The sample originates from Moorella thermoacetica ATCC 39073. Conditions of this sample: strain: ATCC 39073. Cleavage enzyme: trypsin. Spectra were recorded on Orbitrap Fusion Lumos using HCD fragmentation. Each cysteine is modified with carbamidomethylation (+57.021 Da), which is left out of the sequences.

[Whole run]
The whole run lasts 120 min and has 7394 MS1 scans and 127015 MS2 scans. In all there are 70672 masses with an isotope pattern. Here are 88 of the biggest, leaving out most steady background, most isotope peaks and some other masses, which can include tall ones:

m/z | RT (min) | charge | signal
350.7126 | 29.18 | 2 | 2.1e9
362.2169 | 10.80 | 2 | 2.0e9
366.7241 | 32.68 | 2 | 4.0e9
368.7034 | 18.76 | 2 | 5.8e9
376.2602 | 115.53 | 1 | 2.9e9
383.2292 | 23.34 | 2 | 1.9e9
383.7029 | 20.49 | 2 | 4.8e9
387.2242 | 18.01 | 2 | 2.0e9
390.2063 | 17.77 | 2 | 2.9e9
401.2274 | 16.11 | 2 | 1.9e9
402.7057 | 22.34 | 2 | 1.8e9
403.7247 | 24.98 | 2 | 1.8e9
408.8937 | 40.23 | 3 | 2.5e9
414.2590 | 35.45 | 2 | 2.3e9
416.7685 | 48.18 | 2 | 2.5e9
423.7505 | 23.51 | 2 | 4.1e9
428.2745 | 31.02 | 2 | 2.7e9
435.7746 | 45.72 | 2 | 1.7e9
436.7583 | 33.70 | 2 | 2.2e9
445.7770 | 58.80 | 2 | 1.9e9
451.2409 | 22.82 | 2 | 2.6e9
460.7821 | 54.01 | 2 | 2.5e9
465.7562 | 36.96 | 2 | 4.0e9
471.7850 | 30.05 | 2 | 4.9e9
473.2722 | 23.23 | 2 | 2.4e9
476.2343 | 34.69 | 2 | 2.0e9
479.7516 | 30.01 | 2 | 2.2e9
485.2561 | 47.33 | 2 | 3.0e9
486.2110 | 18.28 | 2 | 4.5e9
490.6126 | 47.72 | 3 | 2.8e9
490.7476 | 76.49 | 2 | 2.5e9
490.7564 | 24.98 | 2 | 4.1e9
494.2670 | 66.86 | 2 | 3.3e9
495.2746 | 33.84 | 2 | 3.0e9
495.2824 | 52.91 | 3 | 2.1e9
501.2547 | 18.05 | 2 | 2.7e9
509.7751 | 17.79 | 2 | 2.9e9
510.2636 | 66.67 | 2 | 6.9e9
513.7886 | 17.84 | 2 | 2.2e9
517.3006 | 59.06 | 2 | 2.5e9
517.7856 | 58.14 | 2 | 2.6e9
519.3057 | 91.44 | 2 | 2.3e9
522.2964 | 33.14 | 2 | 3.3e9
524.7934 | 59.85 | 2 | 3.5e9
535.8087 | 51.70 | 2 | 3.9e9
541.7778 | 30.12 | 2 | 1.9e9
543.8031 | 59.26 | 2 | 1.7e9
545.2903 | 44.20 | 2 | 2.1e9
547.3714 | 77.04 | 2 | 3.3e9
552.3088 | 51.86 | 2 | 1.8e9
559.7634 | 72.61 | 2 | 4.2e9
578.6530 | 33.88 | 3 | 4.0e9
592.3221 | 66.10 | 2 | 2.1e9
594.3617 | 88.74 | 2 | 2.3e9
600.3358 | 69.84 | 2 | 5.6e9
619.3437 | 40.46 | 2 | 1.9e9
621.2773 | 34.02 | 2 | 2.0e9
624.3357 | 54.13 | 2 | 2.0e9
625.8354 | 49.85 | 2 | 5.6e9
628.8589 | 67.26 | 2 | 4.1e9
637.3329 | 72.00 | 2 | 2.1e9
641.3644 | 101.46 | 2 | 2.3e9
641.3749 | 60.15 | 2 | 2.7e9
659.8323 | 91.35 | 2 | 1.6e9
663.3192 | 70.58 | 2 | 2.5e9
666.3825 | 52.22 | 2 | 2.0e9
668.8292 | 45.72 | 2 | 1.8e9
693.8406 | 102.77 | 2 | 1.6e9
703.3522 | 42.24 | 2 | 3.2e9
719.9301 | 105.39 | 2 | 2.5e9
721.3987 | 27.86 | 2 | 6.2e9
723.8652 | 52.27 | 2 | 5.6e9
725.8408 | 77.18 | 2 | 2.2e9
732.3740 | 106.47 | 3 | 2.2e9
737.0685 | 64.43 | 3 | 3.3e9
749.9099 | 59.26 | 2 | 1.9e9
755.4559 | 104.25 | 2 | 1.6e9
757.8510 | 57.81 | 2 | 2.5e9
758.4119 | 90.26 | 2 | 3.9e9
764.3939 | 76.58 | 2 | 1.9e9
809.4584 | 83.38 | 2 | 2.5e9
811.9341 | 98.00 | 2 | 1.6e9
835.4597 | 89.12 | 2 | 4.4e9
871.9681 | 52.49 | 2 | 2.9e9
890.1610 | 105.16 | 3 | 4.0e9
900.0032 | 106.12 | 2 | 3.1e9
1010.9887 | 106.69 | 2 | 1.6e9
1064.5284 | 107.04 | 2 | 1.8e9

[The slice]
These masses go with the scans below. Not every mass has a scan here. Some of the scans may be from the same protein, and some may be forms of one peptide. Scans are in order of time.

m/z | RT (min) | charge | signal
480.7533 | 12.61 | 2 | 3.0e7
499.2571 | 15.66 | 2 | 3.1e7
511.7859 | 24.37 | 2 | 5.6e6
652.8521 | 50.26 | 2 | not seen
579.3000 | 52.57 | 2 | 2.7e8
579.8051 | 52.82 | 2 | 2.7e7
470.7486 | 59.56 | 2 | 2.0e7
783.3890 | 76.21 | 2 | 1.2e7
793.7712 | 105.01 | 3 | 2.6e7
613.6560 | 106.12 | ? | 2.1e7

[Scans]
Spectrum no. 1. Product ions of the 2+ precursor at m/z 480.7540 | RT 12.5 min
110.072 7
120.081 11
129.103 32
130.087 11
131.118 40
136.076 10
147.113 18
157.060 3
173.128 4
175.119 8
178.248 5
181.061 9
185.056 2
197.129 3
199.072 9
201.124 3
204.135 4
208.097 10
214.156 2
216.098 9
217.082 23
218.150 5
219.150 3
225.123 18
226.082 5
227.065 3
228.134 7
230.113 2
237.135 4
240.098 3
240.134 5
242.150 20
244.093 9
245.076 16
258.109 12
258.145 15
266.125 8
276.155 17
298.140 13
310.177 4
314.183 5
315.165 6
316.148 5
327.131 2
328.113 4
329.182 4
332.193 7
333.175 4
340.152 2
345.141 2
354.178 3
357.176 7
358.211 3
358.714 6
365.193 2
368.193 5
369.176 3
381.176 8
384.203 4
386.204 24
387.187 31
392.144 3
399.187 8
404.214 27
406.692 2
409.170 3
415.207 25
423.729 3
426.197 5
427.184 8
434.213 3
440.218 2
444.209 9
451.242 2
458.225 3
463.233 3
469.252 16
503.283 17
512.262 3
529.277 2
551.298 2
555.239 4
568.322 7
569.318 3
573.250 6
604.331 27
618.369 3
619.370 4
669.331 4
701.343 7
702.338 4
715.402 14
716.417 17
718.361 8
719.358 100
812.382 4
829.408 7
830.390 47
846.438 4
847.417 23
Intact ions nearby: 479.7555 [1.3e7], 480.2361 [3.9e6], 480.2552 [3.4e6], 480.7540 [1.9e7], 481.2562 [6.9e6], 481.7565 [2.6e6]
Top hit: LQDTVQEK
Estimated probability: 0.99
Assigned peaks: y1-H2O+ = 129.103; y1-NH3+ = 130.087; y1+ = 147.113; internal-TV-CO = 173.128; internal-DT-H2O = 199.072; internal-TV = 201.124; a2+ = 214.156; internal-QD-CO = 216.098; internal-DT = 217.082; b2-NH3+ = 225.123; internal-VQ = 228.134; internal-QE-CO = 230.113; internal-QE-H2O = 240.098; b2+ = 242.150; internal-QD = 244.093; internal-QE = 258.109; y2-H2O+ = 258.145; y2+ = 276.155; internal-QDT-H2O = 327.131; a3+ = 329.182; b3-NH3+ = 340.152; internal-QDT = 345.141; b3+ = 357.176; y3-H2O+ = 386.204; y3-NH3+ = 387.187; y3+ = 404.214; y7-H2O++ = 415.207; b4-H2O+ = 440.218; internal-QDTV = 444.209; b4+ = 458.225; y4+ = 503.283; y5+ = 604.331; y6-H2O+ = 701.343; y6-NH3+ = 702.338; y6+ = 719.358; y7-H2O+ = 829.408; y7-NH3+ = 830.390; y7+ = 847.417

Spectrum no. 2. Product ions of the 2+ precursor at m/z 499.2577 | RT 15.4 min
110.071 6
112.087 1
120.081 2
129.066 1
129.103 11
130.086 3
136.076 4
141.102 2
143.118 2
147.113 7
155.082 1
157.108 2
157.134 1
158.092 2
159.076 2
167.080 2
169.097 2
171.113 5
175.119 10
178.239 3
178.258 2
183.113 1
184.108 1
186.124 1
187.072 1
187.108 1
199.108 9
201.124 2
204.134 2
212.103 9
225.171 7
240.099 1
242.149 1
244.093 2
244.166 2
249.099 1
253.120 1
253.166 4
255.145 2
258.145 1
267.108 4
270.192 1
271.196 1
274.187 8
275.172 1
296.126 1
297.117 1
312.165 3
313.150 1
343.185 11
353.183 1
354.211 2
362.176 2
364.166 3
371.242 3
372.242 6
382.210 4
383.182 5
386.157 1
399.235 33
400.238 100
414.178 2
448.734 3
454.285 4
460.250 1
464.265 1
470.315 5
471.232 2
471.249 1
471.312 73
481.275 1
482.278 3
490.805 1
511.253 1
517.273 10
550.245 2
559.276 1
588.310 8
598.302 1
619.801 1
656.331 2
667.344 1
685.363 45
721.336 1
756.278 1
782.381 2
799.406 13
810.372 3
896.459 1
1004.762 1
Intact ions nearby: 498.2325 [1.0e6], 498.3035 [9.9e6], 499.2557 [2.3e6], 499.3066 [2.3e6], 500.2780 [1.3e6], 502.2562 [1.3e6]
Top hit: TPNPAGGEVR
Estimated probability: 0.99
Assigned peaks: imm(R-NH3) = 112.087; y1-H2O+ = 157.108; y1-NH3+ = 158.092; a2+ = 171.113; y1+ = 175.119; b2+ = 199.108; internal-GGE = 244.093; y2+ = 274.187; b3-NH3+ = 296.126; b3+ = 313.150; y7++ = 343.185; y9++ = 448.734; y4+ = 460.250; internal-PAGGEV = 511.253; y5+ = 517.273; y6+ = 588.310; y7+ = 685.363; y8-NH3+ = 782.381; y8+ = 799.406; y9+ = 896.459

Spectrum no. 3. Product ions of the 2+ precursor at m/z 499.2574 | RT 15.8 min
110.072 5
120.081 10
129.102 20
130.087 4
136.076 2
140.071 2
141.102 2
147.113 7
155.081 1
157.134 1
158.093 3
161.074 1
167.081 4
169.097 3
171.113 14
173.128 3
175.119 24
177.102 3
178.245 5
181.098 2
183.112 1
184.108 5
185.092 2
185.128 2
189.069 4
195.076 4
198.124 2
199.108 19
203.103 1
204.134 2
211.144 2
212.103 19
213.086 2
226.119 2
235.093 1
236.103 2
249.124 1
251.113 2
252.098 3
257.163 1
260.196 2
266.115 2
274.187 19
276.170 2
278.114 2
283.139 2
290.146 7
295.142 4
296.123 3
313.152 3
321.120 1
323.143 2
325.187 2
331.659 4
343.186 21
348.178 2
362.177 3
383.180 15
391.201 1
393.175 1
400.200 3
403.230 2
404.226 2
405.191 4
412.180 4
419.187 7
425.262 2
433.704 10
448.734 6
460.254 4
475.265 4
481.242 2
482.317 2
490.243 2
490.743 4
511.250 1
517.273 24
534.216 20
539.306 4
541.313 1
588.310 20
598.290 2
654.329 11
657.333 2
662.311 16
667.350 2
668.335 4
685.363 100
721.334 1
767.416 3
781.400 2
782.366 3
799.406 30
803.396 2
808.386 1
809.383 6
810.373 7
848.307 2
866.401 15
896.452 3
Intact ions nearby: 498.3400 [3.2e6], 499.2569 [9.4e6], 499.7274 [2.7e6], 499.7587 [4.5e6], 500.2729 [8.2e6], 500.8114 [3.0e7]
Same precursor as scan 2 and at about the same time. Recurring here: that scan's y4+, y5+, y6+, y7+, y7++, y8+, y9+ and y9++.
Top hit: TPNPAGGEVR
Estimated probability: 0.99
Assigned peaks: internal-PA-CO = 141.102; y1-NH3+ = 158.093; internal-PA = 169.097; a2+ = 171.113; y1+ = 175.119; b2-H2O+ = 181.098; internal-PN-CO = 184.108; b2+ = 199.108; internal-PN = 212.103; internal-PAG = 226.119; y2-NH3+ = 257.163; y2+ = 274.187; internal-NPA = 283.139; b3-H2O+ = 295.142; b3-NH3+ = 296.123; b3+ = 313.152; y7++ = 343.186; y8-H2O++ = 391.201; b4-NH3+ = 393.175; y3+ = 403.230; internal-PAGGE = 412.180; y9++ = 448.734; y4+ = 460.254; b5+ = 481.242; parent-NH3++ = 490.743; internal-PAGGEV = 511.250; y5+ = 517.273; y6+ = 588.310; y7-H2O+ = 667.350; y7-NH3+ = 668.335; y7+ = 685.363; y8-H2O+ = 781.400; y8+ = 799.406; y9+ = 896.452

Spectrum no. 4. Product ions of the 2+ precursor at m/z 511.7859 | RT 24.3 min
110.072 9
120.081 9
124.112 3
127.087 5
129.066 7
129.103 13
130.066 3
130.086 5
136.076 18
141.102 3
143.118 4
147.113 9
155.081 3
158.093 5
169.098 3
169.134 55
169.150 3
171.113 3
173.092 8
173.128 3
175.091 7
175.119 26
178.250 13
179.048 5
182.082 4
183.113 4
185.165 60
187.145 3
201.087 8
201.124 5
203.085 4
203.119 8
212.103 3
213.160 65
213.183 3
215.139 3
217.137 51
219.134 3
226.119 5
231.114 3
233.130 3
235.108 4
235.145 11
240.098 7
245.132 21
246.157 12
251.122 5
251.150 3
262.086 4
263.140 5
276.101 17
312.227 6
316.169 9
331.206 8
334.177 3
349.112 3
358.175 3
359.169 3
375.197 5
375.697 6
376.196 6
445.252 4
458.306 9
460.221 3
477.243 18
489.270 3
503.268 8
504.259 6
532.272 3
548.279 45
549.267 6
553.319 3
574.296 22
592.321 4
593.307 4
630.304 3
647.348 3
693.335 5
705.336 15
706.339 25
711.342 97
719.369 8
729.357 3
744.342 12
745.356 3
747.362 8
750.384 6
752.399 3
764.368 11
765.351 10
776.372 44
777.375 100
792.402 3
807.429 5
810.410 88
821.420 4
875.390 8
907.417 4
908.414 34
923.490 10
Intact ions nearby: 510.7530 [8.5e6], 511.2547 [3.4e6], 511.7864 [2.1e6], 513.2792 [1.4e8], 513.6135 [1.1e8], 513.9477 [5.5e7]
Top hit: VLVYATSNR
Estimated probability: 0.99
Assigned peaks: imm(Y) = 136.076; y1-NH3+ = 158.093; y1+ = 175.119; a2+ = 185.165; b2+ = 213.160; b3+ = 312.227; internal-VYA = 334.177; y3-NH3+ = 359.169; y3+ = 376.196; y4+ = 477.243; parent-NH3++ = 503.268; y5+ = 548.279; y6-H2O+ = 693.335; y6+ = 711.342; y7-H2O+ = 792.402; y7+ = 810.410; y8+ = 923.490

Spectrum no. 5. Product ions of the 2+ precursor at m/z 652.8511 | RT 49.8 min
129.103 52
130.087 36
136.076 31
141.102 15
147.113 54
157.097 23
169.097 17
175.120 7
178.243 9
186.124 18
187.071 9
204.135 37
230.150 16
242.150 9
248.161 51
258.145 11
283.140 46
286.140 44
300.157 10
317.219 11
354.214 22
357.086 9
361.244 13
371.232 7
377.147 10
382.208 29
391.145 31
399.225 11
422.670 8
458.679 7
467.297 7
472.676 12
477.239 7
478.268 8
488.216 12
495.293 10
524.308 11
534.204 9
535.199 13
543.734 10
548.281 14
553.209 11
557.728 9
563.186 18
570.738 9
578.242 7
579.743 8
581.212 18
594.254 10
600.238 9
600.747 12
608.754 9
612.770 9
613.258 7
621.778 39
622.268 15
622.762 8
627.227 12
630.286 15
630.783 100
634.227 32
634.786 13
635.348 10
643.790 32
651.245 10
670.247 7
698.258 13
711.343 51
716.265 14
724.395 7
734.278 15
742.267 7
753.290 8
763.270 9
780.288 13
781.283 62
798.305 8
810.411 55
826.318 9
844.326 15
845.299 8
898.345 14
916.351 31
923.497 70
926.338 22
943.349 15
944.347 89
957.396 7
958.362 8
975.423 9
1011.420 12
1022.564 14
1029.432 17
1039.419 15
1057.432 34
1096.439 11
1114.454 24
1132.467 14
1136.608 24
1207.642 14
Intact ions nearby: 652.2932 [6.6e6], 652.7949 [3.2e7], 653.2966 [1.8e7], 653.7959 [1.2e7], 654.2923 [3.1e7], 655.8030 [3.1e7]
Relative to scan 4, the neutral mass is about 282.13 Da heavier. Shared peaks include scan 4's y1+, y4+, y5+, y6+, y7+ and y8+. Moved by the same mass: scan 4's b2+ to 495.293 (b5+ here).
Top hit: PANVLVYATSNR
Estimated probability: 0.99
Assigned peaks: imm(Y) = 136.076; a2+ = 141.102; b2+ = 169.097; y1+ = 175.120; b3+ = 283.140; a4+ = 354.214; b4+ = 382.208; a5+ = 467.297; y4+ = 477.239; b5-NH3+ = 478.268; b5+ = 495.293; y5+ = 548.281; y6+ = 711.343; y7+ = 810.411; y8+ = 923.497; y9+ = 1022.564; y10+ = 1136.608; y11+ = 1207.642

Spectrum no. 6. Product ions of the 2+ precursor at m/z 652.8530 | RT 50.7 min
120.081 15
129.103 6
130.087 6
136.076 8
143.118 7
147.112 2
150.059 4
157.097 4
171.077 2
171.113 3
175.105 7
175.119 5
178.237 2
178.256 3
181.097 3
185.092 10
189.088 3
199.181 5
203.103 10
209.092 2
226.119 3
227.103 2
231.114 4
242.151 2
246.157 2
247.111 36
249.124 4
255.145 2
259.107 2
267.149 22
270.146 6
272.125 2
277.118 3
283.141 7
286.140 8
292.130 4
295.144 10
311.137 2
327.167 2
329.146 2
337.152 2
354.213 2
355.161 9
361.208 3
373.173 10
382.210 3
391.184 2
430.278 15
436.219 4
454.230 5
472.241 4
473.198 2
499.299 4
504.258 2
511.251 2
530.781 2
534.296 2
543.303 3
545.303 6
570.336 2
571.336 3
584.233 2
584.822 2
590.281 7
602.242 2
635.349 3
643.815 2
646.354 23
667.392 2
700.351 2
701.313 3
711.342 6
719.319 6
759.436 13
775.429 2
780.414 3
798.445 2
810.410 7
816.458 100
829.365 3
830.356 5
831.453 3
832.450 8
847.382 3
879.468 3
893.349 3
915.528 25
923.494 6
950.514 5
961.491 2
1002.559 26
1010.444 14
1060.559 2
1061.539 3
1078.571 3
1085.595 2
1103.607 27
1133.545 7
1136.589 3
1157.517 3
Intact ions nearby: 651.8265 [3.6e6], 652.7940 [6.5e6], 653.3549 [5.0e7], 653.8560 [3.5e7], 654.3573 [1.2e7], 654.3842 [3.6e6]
Same precursor as scan 5. Recurring here: that scan's b3+, b4+, y1+, y6+, y7+, y8+ and y10+.
Top hit: PANVLVYATSNR
Estimated probability: 0.60
Assigned peaks: imm(Y) = 136.076; y1+ = 175.119; a3+ = 255.145; b3+ = 283.141; a4+ = 354.213; b4+ = 382.210; y6+ = 711.342; y7+ = 810.410; y8+ = 923.494; y10+ = 1136.589

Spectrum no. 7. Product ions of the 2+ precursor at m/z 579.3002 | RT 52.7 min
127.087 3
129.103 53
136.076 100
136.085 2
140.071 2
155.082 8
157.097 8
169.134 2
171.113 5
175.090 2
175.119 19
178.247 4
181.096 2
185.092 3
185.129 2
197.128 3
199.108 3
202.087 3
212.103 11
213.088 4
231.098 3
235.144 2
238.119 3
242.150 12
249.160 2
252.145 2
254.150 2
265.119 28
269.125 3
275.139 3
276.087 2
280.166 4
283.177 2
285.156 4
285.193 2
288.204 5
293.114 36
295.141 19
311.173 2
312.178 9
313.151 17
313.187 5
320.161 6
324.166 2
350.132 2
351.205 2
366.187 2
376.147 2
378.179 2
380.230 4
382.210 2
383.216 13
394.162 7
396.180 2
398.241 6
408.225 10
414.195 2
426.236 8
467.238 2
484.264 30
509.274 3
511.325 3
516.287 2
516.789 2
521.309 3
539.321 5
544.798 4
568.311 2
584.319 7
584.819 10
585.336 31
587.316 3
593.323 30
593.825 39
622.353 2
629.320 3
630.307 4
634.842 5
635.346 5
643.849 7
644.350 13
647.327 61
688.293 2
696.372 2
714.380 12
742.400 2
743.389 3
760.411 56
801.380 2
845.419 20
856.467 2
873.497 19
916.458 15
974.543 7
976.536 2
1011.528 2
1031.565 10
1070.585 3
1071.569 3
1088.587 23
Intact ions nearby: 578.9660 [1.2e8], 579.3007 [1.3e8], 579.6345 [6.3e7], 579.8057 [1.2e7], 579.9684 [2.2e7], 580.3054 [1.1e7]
Top hit: AGLAMEPAELR
Estimated probability: 0.90
Assigned peaks: y1+ = 175.119; b3+ = 242.150; a4+ = 285.193; y2+ = 288.204; b4+ = 313.187; y5-NH3+ = 568.311; y5+ = 585.336; y6-H2O+ = 696.372; y6+ = 714.380; y7+ = 845.419; y8+ = 916.458; y9-H2O+ = 1011.528
Likely also present: GVYETPGGTILYTAHR [z=3] - b2+ = 157.097; y2+ = 312.178; b3+ = 320.161; y3+ = 383.216; y4+ = 484.264; y5+ = 647.327; y6+ = 760.411; y7+ = 873.497; y8+ = 974.543; y9+ = 1031.565; y10+ = 1088.587

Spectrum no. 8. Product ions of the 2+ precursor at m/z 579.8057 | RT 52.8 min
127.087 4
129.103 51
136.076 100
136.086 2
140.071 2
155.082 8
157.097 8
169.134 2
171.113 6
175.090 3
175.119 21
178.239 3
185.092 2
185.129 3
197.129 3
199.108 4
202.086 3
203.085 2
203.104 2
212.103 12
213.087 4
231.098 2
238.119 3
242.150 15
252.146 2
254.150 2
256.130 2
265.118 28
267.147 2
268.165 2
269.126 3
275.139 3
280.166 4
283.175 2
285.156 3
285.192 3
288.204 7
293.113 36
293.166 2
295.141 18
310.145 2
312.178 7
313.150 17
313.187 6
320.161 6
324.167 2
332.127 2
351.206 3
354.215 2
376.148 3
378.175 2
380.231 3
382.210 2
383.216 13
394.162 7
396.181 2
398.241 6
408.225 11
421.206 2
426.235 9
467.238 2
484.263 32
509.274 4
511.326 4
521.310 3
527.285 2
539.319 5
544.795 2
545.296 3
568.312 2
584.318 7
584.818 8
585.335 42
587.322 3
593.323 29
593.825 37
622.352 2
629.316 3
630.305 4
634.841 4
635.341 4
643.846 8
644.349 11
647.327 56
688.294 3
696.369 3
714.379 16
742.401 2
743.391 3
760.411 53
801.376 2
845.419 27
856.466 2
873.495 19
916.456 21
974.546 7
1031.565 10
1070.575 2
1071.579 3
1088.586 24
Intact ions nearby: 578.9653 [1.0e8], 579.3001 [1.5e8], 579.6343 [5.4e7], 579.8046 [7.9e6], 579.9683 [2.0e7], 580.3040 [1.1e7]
Top hit: AGLAMEPAELR at M+1
Estimated probability: 0.99
Assigned peaks: y1+ = 175.119; b3+ = 242.150; a4+ = 285.192; y2+ = 288.204; b4+ = 313.187; y5-NH3+ = 568.312; y5+ = 585.335; y6-H2O+ = 696.369; y6+ = 714.379; y7+ = 845.419; y8+ = 916.456

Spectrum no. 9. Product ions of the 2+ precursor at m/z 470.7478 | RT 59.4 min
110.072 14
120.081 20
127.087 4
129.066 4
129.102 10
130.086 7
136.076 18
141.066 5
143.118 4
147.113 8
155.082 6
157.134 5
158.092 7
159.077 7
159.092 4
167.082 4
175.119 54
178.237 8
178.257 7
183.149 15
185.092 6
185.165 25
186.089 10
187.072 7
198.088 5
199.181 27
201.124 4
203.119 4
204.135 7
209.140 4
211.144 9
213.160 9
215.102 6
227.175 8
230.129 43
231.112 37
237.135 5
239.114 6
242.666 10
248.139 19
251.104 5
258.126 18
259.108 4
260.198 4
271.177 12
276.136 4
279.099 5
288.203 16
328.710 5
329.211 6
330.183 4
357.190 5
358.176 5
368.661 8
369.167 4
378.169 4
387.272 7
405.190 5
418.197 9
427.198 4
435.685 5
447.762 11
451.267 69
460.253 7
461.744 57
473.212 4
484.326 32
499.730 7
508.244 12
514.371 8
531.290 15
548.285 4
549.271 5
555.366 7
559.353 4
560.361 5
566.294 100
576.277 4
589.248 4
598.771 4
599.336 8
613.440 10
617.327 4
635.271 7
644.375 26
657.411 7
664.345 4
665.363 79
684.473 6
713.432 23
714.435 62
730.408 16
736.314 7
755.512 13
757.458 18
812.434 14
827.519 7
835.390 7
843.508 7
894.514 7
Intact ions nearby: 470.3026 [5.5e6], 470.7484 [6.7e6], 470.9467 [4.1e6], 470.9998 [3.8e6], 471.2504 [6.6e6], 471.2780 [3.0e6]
Top hit: QFVDYLR
Estimated probability: 0.99
Assigned peaks: imm(F) = 120.081; imm(Y) = 136.076; y1-NH3+ = 158.092; y1+ = 175.119; internal-VD = 215.102; a2+ = 248.139; internal-DY-CO = 251.104; b2-H2O+ = 258.126; b2-NH3+ = 259.108; y2-NH3+ = 271.177; b2+ = 276.136; internal-DY = 279.099; y2+ = 288.203; b3-H2O+ = 357.190; b3-NH3+ = 358.176; internal-VDY = 378.169; y3+ = 451.267; parent-H2O++ = 461.744; y4-H2O+ = 548.285; y4-NH3+ = 549.271; y4+ = 566.294; y5+ = 665.363; y6+ = 812.434
Likely also present: VLTTTHLLAGLDR [z=3] - b2+ = 213.160; y4+ = 460.253; y5+ = 531.290; y6+ = 644.375; y7+ = 757.458; y8+ = 894.514

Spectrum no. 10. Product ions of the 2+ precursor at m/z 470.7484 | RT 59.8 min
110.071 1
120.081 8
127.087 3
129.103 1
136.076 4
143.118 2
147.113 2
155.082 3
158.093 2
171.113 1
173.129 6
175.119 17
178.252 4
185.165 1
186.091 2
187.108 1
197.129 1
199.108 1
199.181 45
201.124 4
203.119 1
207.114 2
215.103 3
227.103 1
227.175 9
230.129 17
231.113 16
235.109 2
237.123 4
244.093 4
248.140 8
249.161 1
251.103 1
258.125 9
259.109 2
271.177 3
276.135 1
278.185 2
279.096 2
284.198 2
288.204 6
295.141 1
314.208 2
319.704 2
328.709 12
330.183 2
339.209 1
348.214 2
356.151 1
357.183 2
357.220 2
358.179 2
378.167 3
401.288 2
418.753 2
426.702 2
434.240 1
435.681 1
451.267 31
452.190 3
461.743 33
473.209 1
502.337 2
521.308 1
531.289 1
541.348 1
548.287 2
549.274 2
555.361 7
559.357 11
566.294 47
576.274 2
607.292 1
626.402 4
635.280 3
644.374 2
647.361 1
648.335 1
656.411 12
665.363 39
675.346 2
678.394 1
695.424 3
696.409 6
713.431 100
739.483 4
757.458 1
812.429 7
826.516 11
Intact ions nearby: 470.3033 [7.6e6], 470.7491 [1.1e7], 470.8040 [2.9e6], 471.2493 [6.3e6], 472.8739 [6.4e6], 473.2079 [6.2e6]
Same precursor as scan 9 and at about the same time. The peaks in common include scan 9's b2+, y1+, y2+, y3+, y4+, y5+ and y6+.
Top hit: QFVDYLR
Estimated probability: 0.99
Assigned peaks: imm(F) = 120.081; imm(Y) = 136.076; y1-NH3+ = 158.093; y1+ = 175.119; a2+ = 248.140; b2-H2O+ = 258.125; b2-NH3+ = 259.109; y2-NH3+ = 271.177; b2+ = 276.135; y2+ = 288.204; b3-NH3+ = 358.179; internal-VDY = 378.167; y3-NH3+ = 434.240; y3+ = 451.267; parent-H2O++ = 461.743; y4-H2O+ = 548.287; y4+ = 566.294; b5-H2O+ = 635.280; y5-NH3+ = 648.335; y5+ = 665.363; y6+ = 812.429
Likely also present: IIGPGTLLR [z=2] - b2+ = 227.175; b3+ = 284.198; y3+ = 401.288; y4+ = 502.337; y5+ = 559.357; y6+ = 656.411; y7+ = 713.431; y8+ = 826.516

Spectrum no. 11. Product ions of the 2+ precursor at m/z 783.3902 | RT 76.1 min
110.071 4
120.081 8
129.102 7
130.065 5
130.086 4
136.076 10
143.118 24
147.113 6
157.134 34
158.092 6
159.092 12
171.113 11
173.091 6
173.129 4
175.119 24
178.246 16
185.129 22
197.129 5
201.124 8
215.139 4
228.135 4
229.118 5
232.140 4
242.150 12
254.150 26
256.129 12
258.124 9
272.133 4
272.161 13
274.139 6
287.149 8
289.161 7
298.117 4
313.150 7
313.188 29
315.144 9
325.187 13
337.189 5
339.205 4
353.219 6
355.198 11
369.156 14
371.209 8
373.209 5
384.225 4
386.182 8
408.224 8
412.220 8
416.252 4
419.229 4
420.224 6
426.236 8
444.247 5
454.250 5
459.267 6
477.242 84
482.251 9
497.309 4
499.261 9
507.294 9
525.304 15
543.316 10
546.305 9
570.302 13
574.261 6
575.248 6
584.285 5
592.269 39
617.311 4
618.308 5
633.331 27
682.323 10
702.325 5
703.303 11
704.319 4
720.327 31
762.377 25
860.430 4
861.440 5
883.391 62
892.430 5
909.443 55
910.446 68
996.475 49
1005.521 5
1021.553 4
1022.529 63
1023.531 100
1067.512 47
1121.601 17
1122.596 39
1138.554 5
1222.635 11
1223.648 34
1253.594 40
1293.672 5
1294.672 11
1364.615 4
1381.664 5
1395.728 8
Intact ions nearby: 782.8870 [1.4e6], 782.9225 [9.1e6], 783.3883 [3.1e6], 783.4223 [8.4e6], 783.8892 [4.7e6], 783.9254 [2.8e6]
Top hit: ALQWALYQN[Deamidated]GTSGR
Estimated probability: 0.99
Assigned peaks: imm(Y) = 136.076; a2+ = 157.134; y1-NH3+ = 158.092; imm(W) = 159.092; y1+ = 175.119; b2+ = 185.129; y2+ = 232.140; b3+ = 313.188; internal-WAL = 371.209; internal-QWA = 386.182; y4+ = 420.224; y5+ = 477.242; b5+ = 570.302; y6-H2O+ = 574.261; y6-NH3+ = 575.248; y6+ = 592.269; y12-H2O++ = 682.323; y7-NH3+ = 703.303; y7+ = 720.327; y8+ = 883.391; y9+ = 996.475; y10+ = 1067.512; y11+ = 1253.594; y12-NH3+ = 1364.615

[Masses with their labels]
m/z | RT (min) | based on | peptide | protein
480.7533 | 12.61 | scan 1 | LQDTVQEK | AAA+ ATPase domain-containing protein (Q2RG35)
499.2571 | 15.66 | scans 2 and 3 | TPNPAGGEVR | AAA+ ATPase domain-containing protein (Q2RG35)
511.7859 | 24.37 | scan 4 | VLVYATSNR | AAA+ ATPase domain-containing protein (Q2RG35)
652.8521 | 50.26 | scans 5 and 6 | PANVLVYATSNR | AAA+ ATPase domain-containing protein (Q2RG35)
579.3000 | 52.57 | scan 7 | AGLAMEPAELR | AAA+ ATPase domain-containing protein (Q2RG35)
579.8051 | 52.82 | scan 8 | AGLAMEPAELR at M+1 | AAA+ ATPase domain-containing protein (Q2RG35)
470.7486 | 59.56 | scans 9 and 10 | QFVDYLR | AAA+ ATPase domain-containing protein (Q2RG35)
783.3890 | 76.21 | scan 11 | ALQWALYQN[Deamidated]GTSGR | AAA+ ATPase domain-containing protein (Q2RG35)
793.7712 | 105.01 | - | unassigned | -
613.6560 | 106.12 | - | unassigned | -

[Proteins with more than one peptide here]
- Scans 1, 2, 3, 4, 5, 7, 8, 9, 10 and 11: 7 peptides of AAA+ ATPase domain-containing protein (Moth_2317, Q2RG35). These scans cover residues 362-373, 385-402, 434-444, 447-460 and 464-470 of its 474 residues. Scan 6 may belong here too.